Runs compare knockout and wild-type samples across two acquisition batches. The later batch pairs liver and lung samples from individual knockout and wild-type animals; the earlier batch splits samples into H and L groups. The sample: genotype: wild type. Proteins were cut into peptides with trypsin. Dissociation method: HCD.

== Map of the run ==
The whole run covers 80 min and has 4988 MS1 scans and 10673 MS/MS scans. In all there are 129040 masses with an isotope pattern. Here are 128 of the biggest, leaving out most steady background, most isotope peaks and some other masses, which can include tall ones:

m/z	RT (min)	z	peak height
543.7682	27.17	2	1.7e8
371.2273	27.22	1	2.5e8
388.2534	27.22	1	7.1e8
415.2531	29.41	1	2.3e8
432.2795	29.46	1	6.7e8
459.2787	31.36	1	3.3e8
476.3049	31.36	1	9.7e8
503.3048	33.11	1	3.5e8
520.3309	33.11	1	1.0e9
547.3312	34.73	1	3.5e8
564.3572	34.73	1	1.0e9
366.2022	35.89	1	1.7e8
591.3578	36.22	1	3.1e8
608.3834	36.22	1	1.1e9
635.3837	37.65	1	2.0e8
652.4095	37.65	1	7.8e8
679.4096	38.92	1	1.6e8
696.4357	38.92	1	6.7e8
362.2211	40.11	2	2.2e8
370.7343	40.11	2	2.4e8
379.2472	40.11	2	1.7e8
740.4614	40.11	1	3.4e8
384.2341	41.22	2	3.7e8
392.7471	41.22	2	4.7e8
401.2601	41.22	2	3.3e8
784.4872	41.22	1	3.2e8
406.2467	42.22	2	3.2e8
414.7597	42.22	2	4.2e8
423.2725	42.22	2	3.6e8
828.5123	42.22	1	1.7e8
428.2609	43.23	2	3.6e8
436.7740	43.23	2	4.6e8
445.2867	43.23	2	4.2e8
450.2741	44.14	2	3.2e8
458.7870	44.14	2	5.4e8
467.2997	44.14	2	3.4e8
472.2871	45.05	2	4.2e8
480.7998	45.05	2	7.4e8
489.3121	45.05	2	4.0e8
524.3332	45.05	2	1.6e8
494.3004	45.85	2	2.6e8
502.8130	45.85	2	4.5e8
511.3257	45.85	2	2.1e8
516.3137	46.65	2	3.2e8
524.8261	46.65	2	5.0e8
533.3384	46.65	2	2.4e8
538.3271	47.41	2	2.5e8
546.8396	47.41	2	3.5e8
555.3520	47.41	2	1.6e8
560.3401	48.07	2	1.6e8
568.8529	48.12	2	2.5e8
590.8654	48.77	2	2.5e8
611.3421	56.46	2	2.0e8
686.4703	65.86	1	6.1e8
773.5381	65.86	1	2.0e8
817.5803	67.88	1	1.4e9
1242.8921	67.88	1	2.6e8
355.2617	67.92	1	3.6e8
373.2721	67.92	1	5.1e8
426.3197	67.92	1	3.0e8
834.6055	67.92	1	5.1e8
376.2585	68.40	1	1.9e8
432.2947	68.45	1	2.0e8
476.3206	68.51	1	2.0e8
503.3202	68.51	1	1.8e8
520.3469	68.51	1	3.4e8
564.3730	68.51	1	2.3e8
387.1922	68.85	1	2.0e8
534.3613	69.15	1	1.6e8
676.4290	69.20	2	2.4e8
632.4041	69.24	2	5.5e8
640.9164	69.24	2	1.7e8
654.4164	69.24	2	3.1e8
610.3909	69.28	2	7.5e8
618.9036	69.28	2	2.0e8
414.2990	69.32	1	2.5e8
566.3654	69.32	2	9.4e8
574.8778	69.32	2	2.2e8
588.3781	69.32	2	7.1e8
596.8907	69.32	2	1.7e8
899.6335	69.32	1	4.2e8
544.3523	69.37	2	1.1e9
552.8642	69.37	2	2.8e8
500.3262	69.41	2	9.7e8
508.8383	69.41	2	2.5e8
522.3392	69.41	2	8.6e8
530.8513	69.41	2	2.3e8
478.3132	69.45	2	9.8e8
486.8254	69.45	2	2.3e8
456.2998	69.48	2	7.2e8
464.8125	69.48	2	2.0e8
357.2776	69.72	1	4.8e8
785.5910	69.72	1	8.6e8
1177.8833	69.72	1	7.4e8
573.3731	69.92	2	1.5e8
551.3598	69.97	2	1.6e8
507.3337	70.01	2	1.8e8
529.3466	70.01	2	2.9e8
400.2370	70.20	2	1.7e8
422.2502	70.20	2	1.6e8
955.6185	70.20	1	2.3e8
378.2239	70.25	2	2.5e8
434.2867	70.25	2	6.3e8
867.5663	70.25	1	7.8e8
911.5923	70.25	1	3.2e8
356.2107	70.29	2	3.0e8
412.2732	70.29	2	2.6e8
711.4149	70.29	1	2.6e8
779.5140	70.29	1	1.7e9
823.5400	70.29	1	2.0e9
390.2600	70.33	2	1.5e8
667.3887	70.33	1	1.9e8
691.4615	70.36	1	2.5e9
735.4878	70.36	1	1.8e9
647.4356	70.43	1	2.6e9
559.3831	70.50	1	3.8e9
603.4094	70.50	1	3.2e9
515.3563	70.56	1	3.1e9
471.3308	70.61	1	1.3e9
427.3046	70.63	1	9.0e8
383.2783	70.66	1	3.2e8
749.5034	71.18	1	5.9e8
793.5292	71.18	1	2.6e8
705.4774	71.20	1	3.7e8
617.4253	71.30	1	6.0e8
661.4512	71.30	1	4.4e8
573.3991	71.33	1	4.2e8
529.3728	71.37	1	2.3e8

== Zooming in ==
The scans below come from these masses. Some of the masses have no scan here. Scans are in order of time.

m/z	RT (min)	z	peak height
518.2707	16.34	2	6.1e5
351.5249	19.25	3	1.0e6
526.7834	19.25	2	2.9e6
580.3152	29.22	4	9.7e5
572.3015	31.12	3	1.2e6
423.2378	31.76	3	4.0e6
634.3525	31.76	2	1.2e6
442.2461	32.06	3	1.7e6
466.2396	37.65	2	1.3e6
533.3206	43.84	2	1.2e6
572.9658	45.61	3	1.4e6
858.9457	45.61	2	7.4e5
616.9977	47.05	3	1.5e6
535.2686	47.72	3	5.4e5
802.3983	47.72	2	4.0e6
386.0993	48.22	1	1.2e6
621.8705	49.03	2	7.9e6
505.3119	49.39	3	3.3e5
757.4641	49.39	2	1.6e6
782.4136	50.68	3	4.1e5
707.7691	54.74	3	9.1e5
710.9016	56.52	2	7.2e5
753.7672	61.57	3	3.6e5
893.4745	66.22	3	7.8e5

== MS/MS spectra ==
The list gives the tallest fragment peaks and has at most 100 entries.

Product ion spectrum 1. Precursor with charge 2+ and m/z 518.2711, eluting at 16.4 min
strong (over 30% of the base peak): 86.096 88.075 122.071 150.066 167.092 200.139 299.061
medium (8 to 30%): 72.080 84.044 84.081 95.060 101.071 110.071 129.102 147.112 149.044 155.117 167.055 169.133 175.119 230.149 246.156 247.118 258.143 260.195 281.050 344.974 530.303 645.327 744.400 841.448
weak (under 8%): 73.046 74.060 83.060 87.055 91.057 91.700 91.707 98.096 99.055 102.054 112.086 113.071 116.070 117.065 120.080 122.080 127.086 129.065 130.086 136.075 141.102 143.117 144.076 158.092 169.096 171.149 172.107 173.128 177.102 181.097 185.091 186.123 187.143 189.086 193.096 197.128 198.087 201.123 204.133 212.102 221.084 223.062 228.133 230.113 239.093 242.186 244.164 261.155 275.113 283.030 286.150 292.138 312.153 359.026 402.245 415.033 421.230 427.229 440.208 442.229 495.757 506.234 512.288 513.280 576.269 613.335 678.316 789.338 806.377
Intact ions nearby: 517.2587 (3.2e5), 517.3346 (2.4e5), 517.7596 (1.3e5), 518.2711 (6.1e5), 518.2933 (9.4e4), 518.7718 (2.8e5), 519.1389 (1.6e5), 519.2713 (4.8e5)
Peak annotations: 175.119 -> y(1), 402.245 -> y(3), 530.303 -> y(4), 645.327 -> y(5), 744.400 -> y(6), 841.448 -> y(7), 421.230 -> y(7)^2, 292.138 -> b(2), 506.234 -> b(4), 158.092 -> y(1)-NH3, 286.150 -> y(2)-NH3, 512.288 -> y(4)-H2O, 513.280 -> y(4)-NH3, 167.092 -> a(1), 312.153 -> PVD internal, 442.229 -> VDQV internal, 72.080 -> imm. V, 84.044 -> imm. Q-NH3, 101.071 -> imm. Q, 110.071 -> imm. H, 112.086 -> imm. R-NH3
Call: (+57.02)-HPVDQVQR
Est. probability: 40%
Other candidates: H(+57.02)PVDQVQR - 35%
Positional isomers that this scan does not fully resolve.

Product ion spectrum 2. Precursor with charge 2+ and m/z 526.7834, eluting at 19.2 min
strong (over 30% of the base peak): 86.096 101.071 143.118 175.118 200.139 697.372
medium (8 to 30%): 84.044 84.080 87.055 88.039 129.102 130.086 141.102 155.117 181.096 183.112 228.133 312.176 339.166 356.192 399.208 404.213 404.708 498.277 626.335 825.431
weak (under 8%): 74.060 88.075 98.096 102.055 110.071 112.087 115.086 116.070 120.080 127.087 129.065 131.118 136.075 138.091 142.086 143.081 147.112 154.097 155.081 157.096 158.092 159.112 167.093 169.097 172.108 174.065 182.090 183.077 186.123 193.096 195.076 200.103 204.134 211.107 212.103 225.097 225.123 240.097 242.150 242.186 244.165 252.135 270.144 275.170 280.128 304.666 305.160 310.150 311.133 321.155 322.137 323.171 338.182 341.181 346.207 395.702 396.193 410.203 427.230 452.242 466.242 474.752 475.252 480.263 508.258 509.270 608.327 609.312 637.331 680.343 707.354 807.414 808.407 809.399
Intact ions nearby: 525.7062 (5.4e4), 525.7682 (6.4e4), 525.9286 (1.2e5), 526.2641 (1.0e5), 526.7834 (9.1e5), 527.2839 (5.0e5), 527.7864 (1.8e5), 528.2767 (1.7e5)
Peak annotations: 175.118 -> y(1), 312.176 -> y(2), 399.208 -> y(3), 498.277 -> y(4), 626.335 -> y(5), 697.372 -> y(6), 825.431 -> y(7), 228.133 -> b(2), 356.192 -> b(3), 427.230 -> b(4), 158.092 -> y(1)-NH3, 480.263 -> y(4)-H2O, 608.327 -> y(5)-H2O, 609.312 -> y(5)-NH3, 304.666 -> y(5)-H2O^2, 305.160 -> y(5)-NH3^2, 680.343 -> y(6)-NH3, 807.414 -> y(7)-H2O, 808.407 -> y(7)-NH3, 404.213 -> y(7)-H2O^2, 404.708 -> y(7)-NH3^2, 211.107 -> b(2)-NH3, 338.182 -> b(3)-H2O, 339.166 -> b(3)-NH3, 410.203 -> b(4)-NH3, 637.331 -> b(6)-NH3, 87.055 -> a(1), 200.139 -> a(2), 172.108 -> QA-CO internal, 200.103 -> QA internal, 225.097 -> SH internal, 242.150 -> LQ internal, 84.044 -> imm. Q-NH3, 86.096 -> imm. L/I, 101.071 -> imm. Q, 110.071 -> imm. H, 112.087 -> imm. R-NH3
Call: NLQAQVSHR
Est. probability: 99%

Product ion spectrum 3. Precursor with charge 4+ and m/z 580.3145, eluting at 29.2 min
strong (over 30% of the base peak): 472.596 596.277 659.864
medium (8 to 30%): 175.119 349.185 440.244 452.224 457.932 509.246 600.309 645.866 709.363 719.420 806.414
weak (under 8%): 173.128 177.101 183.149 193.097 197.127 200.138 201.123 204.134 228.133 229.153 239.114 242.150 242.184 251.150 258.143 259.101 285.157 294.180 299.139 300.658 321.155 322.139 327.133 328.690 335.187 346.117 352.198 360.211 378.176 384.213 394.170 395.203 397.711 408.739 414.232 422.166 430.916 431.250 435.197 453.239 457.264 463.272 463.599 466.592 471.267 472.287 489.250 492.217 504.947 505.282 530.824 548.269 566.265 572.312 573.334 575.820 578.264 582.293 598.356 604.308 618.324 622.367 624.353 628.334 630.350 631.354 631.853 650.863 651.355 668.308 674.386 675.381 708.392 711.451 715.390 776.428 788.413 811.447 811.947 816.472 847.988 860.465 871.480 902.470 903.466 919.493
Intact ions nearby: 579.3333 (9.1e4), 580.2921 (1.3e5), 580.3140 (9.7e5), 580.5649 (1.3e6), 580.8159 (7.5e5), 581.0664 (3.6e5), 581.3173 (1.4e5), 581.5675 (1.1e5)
Peak annotations: 175.119 -> y(1), 395.203 -> y(3), 452.224 -> y(4), 509.246 -> y(5), 596.277 -> y(6), 709.363 -> y(7), 806.414 -> y(8), 903.466 -> y(9), 811.447 -> y(16)^2, 471.267 -> b(3), 600.309 -> b(4), 300.658 -> b(4)^2, 349.185 -> b(5)^2, 397.711 -> b(6)^2, 575.820 -> b(9)^2, 384.213 -> b(9)^3, 659.864 -> b(11)^2, 440.244 -> b(11)^3, 708.392 -> b(12)^2, 472.596 -> b(12)^3, 504.947 -> b(13)^3, 321.155 -> y(2)-NH3, 378.176 -> y(3)-NH3, 435.197 -> y(4)-NH3, 492.217 -> y(5)-NH3, 578.264 -> y(6)-H2O, 582.293 -> b(4)-H2O, 650.863 -> b(11)-H2O^2, 651.355 -> b(11)-NH3^2, 572.312 -> a(4), 173.128 -> SL-CO internal, 201.123 -> SL internal, 258.143 -> KE internal, 259.101 -> SGGG internal, 573.334 -> PAPPPI internal, 622.367 -> PSLRPA internal, 505.282 -> b(13)^3+i, 811.947 -> y(16)^2+i
Call: (+57.02)-RKEEPPSLRPAPPPISGGGYR
Est. probability: 50%
Other candidates: RKE(+57.02)EPPSLRPAPPPISGGGYR - 10%; RK(+57.02)EEPPSLRPAPPPISGGGYR - 5%
Positional isomers that this scan does not fully resolve.

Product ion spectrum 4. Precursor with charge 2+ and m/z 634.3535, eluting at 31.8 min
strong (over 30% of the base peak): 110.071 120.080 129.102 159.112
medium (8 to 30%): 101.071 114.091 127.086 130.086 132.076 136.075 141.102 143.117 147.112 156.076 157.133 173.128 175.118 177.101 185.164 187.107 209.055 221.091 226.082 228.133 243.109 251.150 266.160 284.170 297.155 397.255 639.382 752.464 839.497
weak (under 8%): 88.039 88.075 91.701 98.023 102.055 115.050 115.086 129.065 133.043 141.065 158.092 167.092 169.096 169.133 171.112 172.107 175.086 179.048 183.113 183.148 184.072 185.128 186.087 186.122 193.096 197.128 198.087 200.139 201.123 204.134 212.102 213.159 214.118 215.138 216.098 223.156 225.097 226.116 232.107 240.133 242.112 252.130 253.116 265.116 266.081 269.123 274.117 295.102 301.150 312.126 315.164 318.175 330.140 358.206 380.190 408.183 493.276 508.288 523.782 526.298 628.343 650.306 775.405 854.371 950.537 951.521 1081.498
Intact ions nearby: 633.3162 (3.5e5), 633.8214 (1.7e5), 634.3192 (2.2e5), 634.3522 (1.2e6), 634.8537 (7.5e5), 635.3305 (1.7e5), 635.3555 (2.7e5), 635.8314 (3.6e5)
Peak annotations: 147.112 -> y(1), 284.170 -> y(2), 397.255 -> y(3), 526.298 -> y(4), 639.382 -> y(5), 752.464 -> y(6), 839.497 -> y(7), 187.107 -> b(2), 301.150 -> b(3), 129.102 -> y(1)-H2O, 130.086 -> y(1)-NH3, 266.160 -> y(2)-H2O, 508.288 -> y(4)-H2O, 950.537 -> y(8)-NH3, 169.096 -> b(2)-H2O, 159.112 -> a(2), 330.140 -> NQS internal, 380.190 -> ELH internal, 493.276 -> LELH internal, 101.071 -> imm. Q, 102.055 -> imm. E, 110.071 -> imm. H
Call: SVNQSLLELHK
Est. probability: 99%

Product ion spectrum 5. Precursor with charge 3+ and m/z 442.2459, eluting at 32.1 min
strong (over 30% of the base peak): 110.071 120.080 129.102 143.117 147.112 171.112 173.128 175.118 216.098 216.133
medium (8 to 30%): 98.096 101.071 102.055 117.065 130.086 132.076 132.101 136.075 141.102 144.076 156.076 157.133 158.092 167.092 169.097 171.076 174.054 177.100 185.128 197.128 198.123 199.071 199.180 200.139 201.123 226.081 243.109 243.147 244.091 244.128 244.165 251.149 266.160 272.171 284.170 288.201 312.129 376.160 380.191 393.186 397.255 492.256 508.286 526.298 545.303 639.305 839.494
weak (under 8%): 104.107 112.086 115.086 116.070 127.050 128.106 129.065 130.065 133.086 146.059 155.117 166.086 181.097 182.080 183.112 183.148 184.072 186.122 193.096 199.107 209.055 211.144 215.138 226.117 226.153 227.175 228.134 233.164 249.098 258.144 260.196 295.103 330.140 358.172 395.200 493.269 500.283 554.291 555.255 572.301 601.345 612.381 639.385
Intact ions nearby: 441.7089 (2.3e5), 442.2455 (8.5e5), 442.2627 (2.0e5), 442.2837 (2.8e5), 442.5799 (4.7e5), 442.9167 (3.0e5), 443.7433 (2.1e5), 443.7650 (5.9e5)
Against scan 4, this peptide measures about 57.02 Da heavier. The peaks in common include that scan's y(1), y(2), y(3), y(4), y(5) and y(7). Shifted by that mass: that scan's b(2) to 244.128, b(3) to 358.172.
Peak annotations: 147.112 -> y(1), 284.170 -> y(2), 397.255 -> y(3), 526.298 -> y(4), 639.385 -> y(5), 839.494 -> y(7), 244.128 -> b(2), 358.172 -> b(3), 129.102 -> y(1)-H2O, 130.086 -> y(1)-NH3, 266.160 -> y(2)-H2O, 508.286 -> y(4)-H2O, 226.117 -> b(2)-H2O, 555.255 -> b(5)-H2O, 117.065 -> a(1), 216.133 -> a(2), 101.071 -> imm. Q, 102.055 -> imm. E, 110.071 -> imm. H
Call: (+57.02)-SVNQSLLELHK
Est. probability: 70%

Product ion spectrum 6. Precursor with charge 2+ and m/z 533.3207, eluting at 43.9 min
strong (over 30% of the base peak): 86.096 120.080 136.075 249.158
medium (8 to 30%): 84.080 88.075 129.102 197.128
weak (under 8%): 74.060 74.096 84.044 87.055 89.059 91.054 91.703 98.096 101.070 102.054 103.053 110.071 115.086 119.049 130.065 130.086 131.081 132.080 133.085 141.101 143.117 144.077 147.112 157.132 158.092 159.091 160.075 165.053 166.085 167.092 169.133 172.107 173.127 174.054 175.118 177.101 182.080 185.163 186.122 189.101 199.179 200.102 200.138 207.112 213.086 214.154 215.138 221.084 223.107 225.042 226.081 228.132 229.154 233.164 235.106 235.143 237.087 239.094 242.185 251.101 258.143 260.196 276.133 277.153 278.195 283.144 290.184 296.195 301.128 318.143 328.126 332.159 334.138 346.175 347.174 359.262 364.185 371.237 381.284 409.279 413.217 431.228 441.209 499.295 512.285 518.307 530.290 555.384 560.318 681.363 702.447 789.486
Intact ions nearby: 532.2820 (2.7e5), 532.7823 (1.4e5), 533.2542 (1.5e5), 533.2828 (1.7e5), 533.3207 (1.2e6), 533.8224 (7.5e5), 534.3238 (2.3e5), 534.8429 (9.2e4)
Peak annotations: 147.112 -> y(1), 260.196 -> y(2), 359.262 -> y(3), 555.384 -> y(5), 278.195 -> y(5)^2, 702.447 -> y(6), 789.486 -> y(7), 277.153 -> b(2), 364.185 -> b(3), 129.102 -> y(1)-H2O, 130.086 -> y(1)-NH3, 242.185 -> y(2)-H2O, 346.175 -> b(3)-H2O, 249.158 -> a(2), 169.133 -> PV-CO internal, 197.128 -> PV internal, 207.112 -> SF-CO internal, 223.107 -> YS-CO internal, 235.106 -> SF internal, 251.101 -> YS internal, 296.195 -> PVV internal, 332.159 -> SFP internal, 409.279 -> PVVI internal, 431.228 -> SFPV internal, 84.080 -> imm. K-NH3, 86.096 -> imm. L/I, 120.080 -> imm. F, 136.075 -> imm. Y
Call: LYSFPVVIK
Est. probability: 55%

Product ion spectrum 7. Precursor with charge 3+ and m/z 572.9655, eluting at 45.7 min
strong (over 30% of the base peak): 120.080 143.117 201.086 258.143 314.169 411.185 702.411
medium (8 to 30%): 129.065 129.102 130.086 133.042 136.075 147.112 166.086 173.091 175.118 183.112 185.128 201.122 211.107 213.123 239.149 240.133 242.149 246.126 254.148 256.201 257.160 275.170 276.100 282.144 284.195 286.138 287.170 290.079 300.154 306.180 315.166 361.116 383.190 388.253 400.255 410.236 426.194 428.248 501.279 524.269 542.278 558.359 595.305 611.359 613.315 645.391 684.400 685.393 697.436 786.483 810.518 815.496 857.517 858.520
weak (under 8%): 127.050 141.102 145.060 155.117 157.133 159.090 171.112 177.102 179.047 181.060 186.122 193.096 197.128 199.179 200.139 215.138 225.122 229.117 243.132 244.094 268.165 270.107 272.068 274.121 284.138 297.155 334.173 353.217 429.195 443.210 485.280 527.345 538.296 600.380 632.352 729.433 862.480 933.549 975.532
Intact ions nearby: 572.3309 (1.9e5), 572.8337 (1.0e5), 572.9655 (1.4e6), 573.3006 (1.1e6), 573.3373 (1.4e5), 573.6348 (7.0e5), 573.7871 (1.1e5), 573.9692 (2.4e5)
Peak annotations: 147.112 -> y(1), 275.170 -> y(2), 388.253 -> y(3), 558.359 -> y(5), 645.391 -> y(6), 702.411 -> y(7), 815.496 -> y(8), 975.532 -> y(9), 229.117 -> b(2), 300.154 -> b(3), 429.195 -> b(4), 542.278 -> b(5), 613.315 -> b(6), 129.102 -> y(1)-H2O, 130.086 -> y(1)-NH3, 257.160 -> y(2)-H2O, 258.143 -> y(2)-NH3, 684.400 -> y(7)-H2O, 685.393 -> y(7)-NH3, 211.107 -> b(2)-H2O, 282.144 -> b(3)-H2O, 411.185 -> b(4)-H2O, 524.269 -> b(5)-H2O, 595.305 -> b(6)-H2O, 201.122 -> a(2), 284.195 -> GLI internal, 314.169 -> AEL internal, 315.166 -> IGSG internal, 361.116 -> AEC(+57.02) internal, 443.210 -> ELAE internal, 133.042 -> imm. C(cam)
Call: EVAELAEC(+57.02)IGSGLIQK
Est. probability: 99%

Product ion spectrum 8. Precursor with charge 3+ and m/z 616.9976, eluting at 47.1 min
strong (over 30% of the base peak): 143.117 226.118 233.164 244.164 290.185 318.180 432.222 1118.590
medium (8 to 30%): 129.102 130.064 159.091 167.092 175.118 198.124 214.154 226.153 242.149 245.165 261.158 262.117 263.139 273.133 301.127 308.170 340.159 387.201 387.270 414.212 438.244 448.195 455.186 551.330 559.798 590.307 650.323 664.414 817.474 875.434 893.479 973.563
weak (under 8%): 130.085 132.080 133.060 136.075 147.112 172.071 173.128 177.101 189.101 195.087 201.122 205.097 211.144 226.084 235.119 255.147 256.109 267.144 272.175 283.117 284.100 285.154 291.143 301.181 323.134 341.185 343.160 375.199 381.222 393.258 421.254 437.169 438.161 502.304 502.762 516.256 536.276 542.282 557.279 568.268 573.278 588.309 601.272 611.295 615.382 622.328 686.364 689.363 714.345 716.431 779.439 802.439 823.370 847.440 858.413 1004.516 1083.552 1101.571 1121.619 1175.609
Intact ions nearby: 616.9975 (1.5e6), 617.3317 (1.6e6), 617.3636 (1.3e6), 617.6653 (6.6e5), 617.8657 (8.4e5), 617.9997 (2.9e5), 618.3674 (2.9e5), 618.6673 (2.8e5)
Peak annotations: 147.112 -> y(1), 244.164 -> y(2), 381.222 -> y(3), 438.244 -> y(4), 551.330 -> y(5), 664.414 -> y(6), 779.439 -> y(7), 893.479 -> y(8), 1118.590 -> y(10), 559.798 -> y(10)^2, 318.180 -> b(2), 432.222 -> b(3), 129.102 -> y(1)-H2O, 130.085 -> y(1)-NH3, 226.153 -> y(2)-H2O, 1004.516 -> y(9)-NH3, 502.762 -> y(9)-NH3^2, 1101.571 -> y(10)-NH3, 414.212 -> b(3)-H2O, 601.272 -> b(4)-NH3, 143.117 -> a(1), 290.185 -> a(2), 167.092 -> GH-CO internal, 195.087 -> GH internal, 198.124 -> PQ-CO internal, 211.144 -> IP internal, 226.118 -> PQ internal, 235.119 -> HP internal, 262.117 -> FN internal, 273.133 -> NW-CO internal, 301.127 -> NW internal, 308.170 -> LGH internal, 340.159 -> PQN internal, 343.160 -> NDL internal, 421.254 -> LLGH internal, 448.195 -> FNW internal, 455.186 -> PQND internal, 568.268 -> PQNDL internal, 159.091 -> imm. W
Call: (+57.02)-LFNWIPQNDLLGHPK
Est. probability: 70%

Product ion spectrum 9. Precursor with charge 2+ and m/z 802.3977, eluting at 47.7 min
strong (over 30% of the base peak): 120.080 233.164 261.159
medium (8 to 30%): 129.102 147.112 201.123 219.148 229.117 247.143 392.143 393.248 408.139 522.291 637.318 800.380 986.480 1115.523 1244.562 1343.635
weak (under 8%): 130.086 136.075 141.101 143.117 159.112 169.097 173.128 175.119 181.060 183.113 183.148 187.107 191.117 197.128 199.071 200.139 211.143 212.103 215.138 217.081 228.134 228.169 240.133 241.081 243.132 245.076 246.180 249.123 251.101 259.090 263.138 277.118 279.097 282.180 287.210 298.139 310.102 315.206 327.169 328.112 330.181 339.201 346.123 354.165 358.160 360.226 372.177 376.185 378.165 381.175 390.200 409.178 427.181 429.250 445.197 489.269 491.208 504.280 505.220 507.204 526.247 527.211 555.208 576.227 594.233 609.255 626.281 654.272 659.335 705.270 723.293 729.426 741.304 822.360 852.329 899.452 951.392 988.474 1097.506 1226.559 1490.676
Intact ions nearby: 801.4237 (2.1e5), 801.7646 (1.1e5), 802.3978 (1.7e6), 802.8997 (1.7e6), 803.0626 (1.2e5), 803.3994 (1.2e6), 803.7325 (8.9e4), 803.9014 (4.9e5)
Peak annotations: 147.112 -> y(1), 246.180 -> y(2), 393.248 -> y(3), 522.291 -> y(4), 637.318 -> y(5), 800.380 -> y(6), 899.452 -> y(7), 986.480 -> y(8), 1115.523 -> y(9), 1244.562 -> y(10), 1343.635 -> y(11), 261.159 -> b(2), 360.226 -> b(3), 489.269 -> b(4), 129.102 -> y(1)-H2O, 130.086 -> y(1)-NH3, 228.169 -> y(2)-H2O, 504.280 -> y(4)-H2O, 1097.506 -> y(9)-H2O, 1226.559 -> y(10)-H2O, 233.164 -> a(2), 159.112 -> SV-CO internal, 169.097 -> SV-H2O internal, 187.107 -> SV internal, 199.071 -> ES-H2O internal, 201.123 -> VE-CO internal, 217.081 -> ES internal, 219.148 -> FV-CO internal, 229.117 -> VE internal, 241.081 -> EE-H2O internal, 245.076 -> DE internal, 247.143 -> FV internal, 249.123 -> EF-CO internal, 251.101 -> YD-CO internal, 259.090 -> EE internal, 263.138 -> VY internal, 277.118 -> EF internal, 279.097 -> YD internal, 328.112 -> EES-H2O internal, 346.123 -> EES internal, 358.160 -> VEE internal, 376.185 -> FVE internal, 378.165 -> VYD internal, 392.143 -> DEF internal, 408.139 -> YDE internal, 507.204 -> VYDE internal, 555.208 -> YDEF internal, 120.080 -> imm. F, 136.075 -> imm. Y
Call: IFVEESVYDEFVK
Est. probability: 99%

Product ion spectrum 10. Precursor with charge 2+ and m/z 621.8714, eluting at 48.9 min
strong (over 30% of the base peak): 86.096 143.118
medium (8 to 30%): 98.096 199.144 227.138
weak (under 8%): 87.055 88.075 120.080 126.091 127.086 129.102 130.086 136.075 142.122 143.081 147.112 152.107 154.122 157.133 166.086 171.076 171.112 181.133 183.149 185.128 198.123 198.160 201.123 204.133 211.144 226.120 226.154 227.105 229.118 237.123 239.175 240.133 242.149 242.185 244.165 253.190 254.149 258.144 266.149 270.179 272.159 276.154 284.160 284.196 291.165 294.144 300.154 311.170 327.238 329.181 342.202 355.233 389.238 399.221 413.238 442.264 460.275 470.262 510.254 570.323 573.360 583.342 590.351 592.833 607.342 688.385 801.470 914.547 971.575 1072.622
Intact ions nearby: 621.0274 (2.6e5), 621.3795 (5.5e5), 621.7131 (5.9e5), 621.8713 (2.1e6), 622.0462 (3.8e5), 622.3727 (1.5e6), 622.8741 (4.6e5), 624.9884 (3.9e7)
Peak annotations: 147.112 -> y(1), 276.154 -> y(2), 389.238 -> y(3), 460.275 -> y(4), 573.360 -> y(5), 688.385 -> y(6), 801.470 -> y(7), 914.547 -> y(8), 971.575 -> y(9), 1072.622 -> y(10), 171.112 -> b(1), 272.159 -> b(2), 329.181 -> b(3), 442.264 -> b(4), 129.102 -> y(1)-H2O, 130.086 -> y(1)-NH3, 258.144 -> y(2)-H2O, 254.149 -> b(2)-H2O, 311.170 -> b(3)-H2O, 143.118 -> a(1), 244.165 -> a(2), 157.133 -> LA-CO internal, 185.128 -> LA internal, 201.123 -> LD-CO internal, 229.118 -> LD internal, 284.196 -> GLL internal, 300.154 -> DLA internal, 342.202 -> LLD internal, 399.221 -> GLLD internal, 413.238 -> LDLA internal, 86.096 -> imm. L/I
Call: (+57.02)-LTGLLDLALEK
Est. probability: 90%

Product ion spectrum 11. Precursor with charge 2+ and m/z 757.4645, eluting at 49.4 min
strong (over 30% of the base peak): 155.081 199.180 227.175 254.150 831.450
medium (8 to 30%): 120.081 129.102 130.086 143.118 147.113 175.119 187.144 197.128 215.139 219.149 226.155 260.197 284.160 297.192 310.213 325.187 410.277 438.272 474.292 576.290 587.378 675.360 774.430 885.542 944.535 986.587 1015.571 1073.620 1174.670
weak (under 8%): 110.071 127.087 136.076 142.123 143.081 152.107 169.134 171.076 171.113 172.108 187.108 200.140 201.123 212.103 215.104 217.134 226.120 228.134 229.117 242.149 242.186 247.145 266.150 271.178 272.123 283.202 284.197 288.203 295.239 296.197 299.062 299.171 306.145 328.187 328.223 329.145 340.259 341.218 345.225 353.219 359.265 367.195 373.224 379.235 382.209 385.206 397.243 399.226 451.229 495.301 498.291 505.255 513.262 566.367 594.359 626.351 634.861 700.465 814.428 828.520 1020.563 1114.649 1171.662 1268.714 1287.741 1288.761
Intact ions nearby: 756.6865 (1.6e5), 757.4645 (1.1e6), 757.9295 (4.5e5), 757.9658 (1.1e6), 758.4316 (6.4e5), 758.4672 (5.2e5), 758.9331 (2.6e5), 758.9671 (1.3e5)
Peak annotations: 147.113 -> y(1), 260.197 -> y(2), 359.265 -> y(3), 474.292 -> y(4), 587.378 -> y(5), 700.465 -> y(6), 828.520 -> y(8), 885.542 -> y(9), 986.587 -> y(10), 1073.620 -> y(11), 1174.670 -> y(12), 1287.741 -> y(13), 227.175 -> b(2), 340.259 -> b(3), 129.102 -> y(1)-H2O, 130.086 -> y(1)-NH3, 242.186 -> y(2)-H2O, 199.180 -> a(2), 242.149 -> AGI internal, 284.197 -> GII internal, 299.171 -> GAGI internal, 310.213 -> LLT-H2O internal, 328.187 -> IDV internal, 328.223 -> LLT internal, 399.226 -> GIID internal
Call: LLLTSTGAGIIDVIK
Est. probability: 99%
Another precursor seems to contribute: VFPGVALGVVAC(+57.02)GLR (2+, m/z 757.93): 175.119 -> y(1), 247.145 -> b(2), 288.203 -> y(2), 345.225 -> y(3), 505.255 -> y(4), 576.290 -> y(5), 675.360 -> y(6), 774.430 -> y(7), 831.450 -> y(8), 944.535 -> y(9), 1015.571 -> y(10), 1171.662 -> y(12), 1268.714 -> y(13)

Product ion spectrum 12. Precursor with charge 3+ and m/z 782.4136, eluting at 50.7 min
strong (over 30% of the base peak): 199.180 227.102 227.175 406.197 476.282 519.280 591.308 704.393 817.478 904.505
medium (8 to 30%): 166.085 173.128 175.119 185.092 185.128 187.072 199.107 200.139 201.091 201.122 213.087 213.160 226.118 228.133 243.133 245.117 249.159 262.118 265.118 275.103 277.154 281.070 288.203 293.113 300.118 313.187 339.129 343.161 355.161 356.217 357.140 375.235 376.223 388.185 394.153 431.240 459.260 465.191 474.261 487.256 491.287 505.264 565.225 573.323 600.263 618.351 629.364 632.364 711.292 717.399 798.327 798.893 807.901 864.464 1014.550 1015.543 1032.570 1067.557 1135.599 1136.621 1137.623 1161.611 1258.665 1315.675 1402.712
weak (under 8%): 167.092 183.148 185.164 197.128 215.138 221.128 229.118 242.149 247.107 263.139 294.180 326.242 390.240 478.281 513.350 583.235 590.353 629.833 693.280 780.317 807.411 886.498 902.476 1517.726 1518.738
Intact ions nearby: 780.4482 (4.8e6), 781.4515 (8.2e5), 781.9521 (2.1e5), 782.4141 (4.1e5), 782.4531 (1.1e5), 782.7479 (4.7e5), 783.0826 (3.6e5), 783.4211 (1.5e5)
Peak annotations: 175.119 -> y(1), 288.203 -> y(2), 375.235 -> y(3), 476.282 -> y(4), 591.308 -> y(5), 704.393 -> y(6), 817.478 -> y(7), 904.505 -> y(8), 1032.570 -> y(9), 1161.611 -> y(10), 1258.665 -> y(11), 629.833 -> y(11)^2, 1315.675 -> y(12), 1402.712 -> y(13), 807.901 -> y(15)^2, 227.175 -> b(2), 356.217 -> b(3), 519.280 -> b(4), 632.364 -> b(5), 459.260 -> y(4)-NH3, 886.498 -> y(8)-H2O, 1014.550 -> y(9)-H2O, 1015.543 -> y(9)-NH3, 798.893 -> y(15)-H2O^2, 199.180 -> a(2), 491.287 -> a(4), 173.128 -> SL-CO internal, 185.092 -> PD-CO internal, 185.164 -> LV-CO internal, 197.128 -> VP internal, 199.107 -> PE-CO internal, 201.122 -> SL internal, 213.087 -> PD internal, 213.160 -> LV internal, 215.138 -> IE-CO internal, 227.102 -> PE internal, 229.118 -> LD internal, 243.133 -> IE internal, 249.159 -> YL-CO internal, 265.118 -> EY-CO internal, 275.103 -> EY-H2O internal, 277.154 -> YL internal, 293.113 -> EY internal, 300.118 -> PDS internal, 355.161 -> PEQ internal, 357.140 -> PDSG internal, 376.223 -> YLV internal, 388.185 -> IEY-H2O internal, 406.197 -> IEY internal, 505.264 -> EYLV internal, 583.235 -> PDSGPE internal
Call: IIEYLVPDSGPEQSLLDTSLR
Est. probability: 99%

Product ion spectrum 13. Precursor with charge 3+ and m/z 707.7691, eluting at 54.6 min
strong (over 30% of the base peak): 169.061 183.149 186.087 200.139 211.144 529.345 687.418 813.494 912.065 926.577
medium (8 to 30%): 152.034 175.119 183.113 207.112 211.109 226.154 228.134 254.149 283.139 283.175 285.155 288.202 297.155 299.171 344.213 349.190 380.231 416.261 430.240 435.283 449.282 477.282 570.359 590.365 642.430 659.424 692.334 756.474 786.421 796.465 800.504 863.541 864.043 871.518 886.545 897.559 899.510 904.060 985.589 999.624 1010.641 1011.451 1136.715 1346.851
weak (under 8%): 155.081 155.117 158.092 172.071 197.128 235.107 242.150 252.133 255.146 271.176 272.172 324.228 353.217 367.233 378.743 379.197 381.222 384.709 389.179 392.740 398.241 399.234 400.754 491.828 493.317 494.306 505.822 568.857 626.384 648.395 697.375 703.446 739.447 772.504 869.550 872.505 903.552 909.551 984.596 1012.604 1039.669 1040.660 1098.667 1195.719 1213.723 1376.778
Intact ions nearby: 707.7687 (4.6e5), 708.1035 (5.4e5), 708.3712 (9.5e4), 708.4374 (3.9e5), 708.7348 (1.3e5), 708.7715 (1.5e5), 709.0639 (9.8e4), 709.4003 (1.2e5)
Peak annotations: 175.119 -> y(1), 288.202 -> y(2), 416.261 -> y(3), 529.345 -> y(4), 642.430 -> y(5), 756.474 -> y(6), 378.743 -> y(6)^2, 813.494 -> y(7), 926.577 -> y(8), 1039.669 -> y(9), 1136.715 -> y(10), 568.857 -> y(10)^2, 1346.851 -> y(12), 863.541 -> y(16)^2, 912.065 -> y(17)^2, 186.087 -> b(2), 299.171 -> b(3), 872.505 -> b(9), 985.589 -> b(10), 1195.719 -> b(12), 399.234 -> y(3)-NH3, 739.447 -> y(6)-NH3, 796.465 -> y(7)-NH3, 909.551 -> y(8)-NH3, 903.552 -> y(17)-NH3^2, 169.061 -> b(2)-NH3, 379.197 -> b(4)-NH3, 158.092 -> a(2), 271.176 -> a(3), 155.081 -> PG internal, 172.071 -> GN internal, 183.149 -> LP-CO internal, 200.139 -> NL-CO internal, 211.144 -> LP internal, 226.154 -> PK internal, 228.134 -> NL internal, 242.150 -> QL internal, 252.133 -> PPG internal, 283.175 -> GPK internal, 285.155 -> LGN internal, 324.228 -> LPI internal, 380.231 -> PGPK internal, 398.241 -> ILGN internal, 477.282 -> PPGPK internal, 590.365 -> PGPKPL internal, 864.043 -> y(16)^2+i, 904.060 -> y(17)-NH3^2+i
Call: GQLPPGPKPLPILGNLLQLR
Est. probability: 99%

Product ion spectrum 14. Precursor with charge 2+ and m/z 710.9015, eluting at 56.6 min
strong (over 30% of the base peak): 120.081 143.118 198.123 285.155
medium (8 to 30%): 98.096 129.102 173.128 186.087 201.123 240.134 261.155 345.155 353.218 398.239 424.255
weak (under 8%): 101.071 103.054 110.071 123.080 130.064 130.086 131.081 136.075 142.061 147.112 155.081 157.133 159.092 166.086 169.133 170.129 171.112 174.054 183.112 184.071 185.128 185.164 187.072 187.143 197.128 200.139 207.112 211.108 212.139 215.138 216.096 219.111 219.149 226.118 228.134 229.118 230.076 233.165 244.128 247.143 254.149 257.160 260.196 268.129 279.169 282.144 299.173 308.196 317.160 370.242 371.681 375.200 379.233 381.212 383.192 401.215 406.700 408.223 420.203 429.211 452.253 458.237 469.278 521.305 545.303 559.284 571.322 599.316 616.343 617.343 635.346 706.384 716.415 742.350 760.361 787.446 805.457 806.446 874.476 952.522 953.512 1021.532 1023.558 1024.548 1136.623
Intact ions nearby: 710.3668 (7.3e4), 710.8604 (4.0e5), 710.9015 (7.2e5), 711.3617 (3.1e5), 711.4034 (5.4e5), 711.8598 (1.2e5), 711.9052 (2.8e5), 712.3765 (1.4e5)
Peak annotations: 147.112 -> y(1), 261.155 -> y(2), 408.223 -> y(3), 521.305 -> y(4), 635.346 -> y(5), 706.384 -> y(6), 805.457 -> y(7), 952.522 -> y(8), 1023.558 -> y(9), 171.112 -> b(1), 285.155 -> b(2), 398.239 -> b(3), 469.278 -> b(4), 616.343 -> b(5), 129.102 -> y(1)-H2O, 130.086 -> y(1)-NH3, 244.128 -> y(2)-NH3, 268.129 -> b(2)-NH3, 381.212 -> b(3)-NH3, 452.253 -> b(4)-NH3, 599.316 -> b(5)-NH3, 143.118 -> a(1), 257.160 -> a(2), 370.242 -> a(3), 157.133 -> LA-CO internal, 185.128 -> LA internal, 186.087 -> AN internal, 200.139 -> NL-CO internal, 219.111 -> AF internal, 219.149 -> FV-CO internal, 228.134 -> NL internal, 247.143 -> FV internal, 299.173 -> NLA internal, 375.200 -> NLF internal, 120.081 -> imm. F
Call: (+57.02)-LNLAFVANLFNK
Est. probability: 85%

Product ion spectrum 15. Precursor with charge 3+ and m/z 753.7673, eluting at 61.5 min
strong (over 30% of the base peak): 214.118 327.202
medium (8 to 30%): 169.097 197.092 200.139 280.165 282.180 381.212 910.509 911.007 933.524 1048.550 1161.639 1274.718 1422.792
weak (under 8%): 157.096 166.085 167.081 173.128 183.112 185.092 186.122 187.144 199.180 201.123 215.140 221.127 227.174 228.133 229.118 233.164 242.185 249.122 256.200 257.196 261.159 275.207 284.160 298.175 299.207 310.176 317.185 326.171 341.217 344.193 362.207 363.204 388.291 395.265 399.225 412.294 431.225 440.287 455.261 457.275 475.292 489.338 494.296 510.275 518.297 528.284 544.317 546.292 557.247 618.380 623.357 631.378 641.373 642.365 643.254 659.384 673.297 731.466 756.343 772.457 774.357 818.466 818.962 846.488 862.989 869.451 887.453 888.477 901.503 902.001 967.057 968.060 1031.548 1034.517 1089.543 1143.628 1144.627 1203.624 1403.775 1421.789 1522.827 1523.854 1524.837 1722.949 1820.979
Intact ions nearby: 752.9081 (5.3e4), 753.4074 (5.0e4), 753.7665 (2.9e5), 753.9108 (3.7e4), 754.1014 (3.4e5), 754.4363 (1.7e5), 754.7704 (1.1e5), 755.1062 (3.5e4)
Peak annotations: 275.207 -> y(2), 388.291 -> y(3), 489.338 -> y(4), 618.380 -> y(5), 731.466 -> y(6), 846.488 -> y(7), 933.524 -> y(8), 1048.550 -> y(9), 1161.639 -> y(10), 1274.718 -> y(11), 1421.789 -> y(12), 1522.827 -> y(13), 818.466 -> y(14)^2, 1722.949 -> y(15), 910.509 -> y(16)^2, 214.118 -> b(2), 327.202 -> b(3), 440.287 -> b(4), 257.196 -> y(2)-H2O, 1143.628 -> y(10)-H2O, 1403.775 -> y(12)-H2O, 901.503 -> y(16)-H2O^2, 197.092 -> b(2)-NH3, 310.176 -> b(3)-NH3, 186.122 -> a(2), 299.207 -> a(3), 412.294 -> a(4), 157.096 -> PS-CO internal, 167.081 -> PS-H2O internal, 173.128 -> SL-CO internal, 183.112 -> SL-H2O internal, 185.092 -> PS internal, 187.144 -> LT-CO internal, 199.180 -> II-CO internal, 200.139 -> NI-CO internal, 201.123 -> SL internal, 215.140 -> LT internal, 221.127 -> TF-CO internal, 227.174 -> II internal, 228.133 -> NI internal, 229.118 -> LD internal, 233.164 -> FL-CO internal, 242.185 -> LK internal, 249.122 -> TF internal, 261.159 -> FL internal, 280.165 -> IPS-H2O internal, 298.175 -> IPS internal, 341.217 -> NII internal, 344.193 -> LTF-H2O internal, 362.207 -> LTF internal, 399.225 -> PSLT internal, 475.292 -> LTFL internal, 546.292 -> PSLTF internal, 818.962 -> y(14)^2+i, 902.001 -> y(16)-H2O^2+i, 911.007 -> y(16)^2+i, 1144.627 -> y(10)-H2O+i, 1422.792 -> y(12)+i
Call: VNIIPSLTFLLDSDLETLKK
Est. probability: 99%

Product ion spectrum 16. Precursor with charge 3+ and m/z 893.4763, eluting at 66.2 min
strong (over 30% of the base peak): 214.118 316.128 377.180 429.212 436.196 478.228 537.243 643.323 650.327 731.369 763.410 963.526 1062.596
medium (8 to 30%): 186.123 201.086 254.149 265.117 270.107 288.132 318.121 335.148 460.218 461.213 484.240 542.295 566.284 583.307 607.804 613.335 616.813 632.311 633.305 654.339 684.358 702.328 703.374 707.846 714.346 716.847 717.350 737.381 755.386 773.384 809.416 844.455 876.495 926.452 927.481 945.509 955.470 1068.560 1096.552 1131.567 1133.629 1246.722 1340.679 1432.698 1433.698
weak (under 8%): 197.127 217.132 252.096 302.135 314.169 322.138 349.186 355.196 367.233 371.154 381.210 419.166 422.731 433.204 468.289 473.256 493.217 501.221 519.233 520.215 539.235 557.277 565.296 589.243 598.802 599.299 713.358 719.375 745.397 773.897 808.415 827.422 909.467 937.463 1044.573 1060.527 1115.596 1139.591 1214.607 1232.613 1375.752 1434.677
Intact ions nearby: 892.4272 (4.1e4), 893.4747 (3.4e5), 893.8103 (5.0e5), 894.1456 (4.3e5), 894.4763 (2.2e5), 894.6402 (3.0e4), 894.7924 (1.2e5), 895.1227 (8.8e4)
Peak annotations: 335.148 -> y(2), 436.196 -> y(3), 537.243 -> y(4), 650.327 -> y(5), 763.410 -> y(6), 876.495 -> y(7), 963.526 -> y(8), 1062.596 -> y(9), 1133.629 -> y(10), 1246.722 -> y(11), 1375.752 -> y(12), 214.118 -> b(2), 377.180 -> b(3), 478.228 -> b(4), 731.369 -> b(7), 844.455 -> b(8), 945.509 -> b(9), 1060.527 -> b(10), 1131.567 -> b(11), 1232.613 -> b(12), 1432.698 -> b(14), 318.121 -> y(2)-NH3, 419.166 -> y(3)-NH3, 519.233 -> y(4)-H2O, 520.215 -> y(4)-NH3, 633.305 -> y(5)-NH3, 745.397 -> y(6)-H2O, 909.467 -> y(17)-NH3^2, 460.218 -> b(4)-H2O, 713.358 -> b(7)-H2O, 1214.607 -> b(12)-H2O, 186.123 -> a(2), 349.186 -> a(3), 703.374 -> a(7), 201.086 -> AE internal, 254.149 -> PGV internal, 265.117 -> YT internal, 302.135 -> TAE internal, 314.169 -> AEL internal, 322.138 -> GYT internal, 355.196 -> TPGV internal, 367.233 -> PGVL internal, 583.307 -> PGVLTD internal, 1433.698 -> b(14)+i
Call: (+57.02)-VGYTPGVLTDATAELAVSLLLTTC(+57.02)R
Est. probability: 55%

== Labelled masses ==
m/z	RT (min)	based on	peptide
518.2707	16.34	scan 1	(+57.02)-HPVDQVQR (only a guess)
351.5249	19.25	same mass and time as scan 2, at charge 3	NLQAQVSHR
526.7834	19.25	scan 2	NLQAQVSHR
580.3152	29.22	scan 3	(+57.02)-RKEEPPSLRPAPPPISGGGYR (uncertain)
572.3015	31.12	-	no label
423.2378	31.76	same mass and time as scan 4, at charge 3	SVNQSLLELHK
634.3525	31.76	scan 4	SVNQSLLELHK
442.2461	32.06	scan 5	(+57.02)-SVNQSLLELHK (uncertain)
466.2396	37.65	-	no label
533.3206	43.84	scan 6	LYSFPVVIK (uncertain)
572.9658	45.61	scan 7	EVAELAEC(+57.02)IGSGLIQK
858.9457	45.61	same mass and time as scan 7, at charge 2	EVAELAEC(+57.02)IGSGLIQK
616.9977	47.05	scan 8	(+57.02)-LFNWIPQNDLLGHPK (uncertain)
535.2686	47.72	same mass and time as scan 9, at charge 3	IFVEESVYDEFVK
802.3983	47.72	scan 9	IFVEESVYDEFVK
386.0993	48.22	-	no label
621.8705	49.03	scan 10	(+57.02)-LTGLLDLALEK
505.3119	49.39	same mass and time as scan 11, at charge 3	LLLTSTGAGIIDVIK
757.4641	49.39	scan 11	LLLTSTGAGIIDVIK
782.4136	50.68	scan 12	IIEYLVPDSGPEQSLLDTSLR
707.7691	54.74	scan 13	GQLPPGPKPLPILGNLLQLR
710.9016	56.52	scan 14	(+57.02)-LNLAFVANLFNK
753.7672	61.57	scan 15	VNIIPSLTFLLDSDLETLKK
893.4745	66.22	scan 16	(+57.02)-VGYTPGVLTDATAELAVSLLLTTC(+57.02)R (uncertain)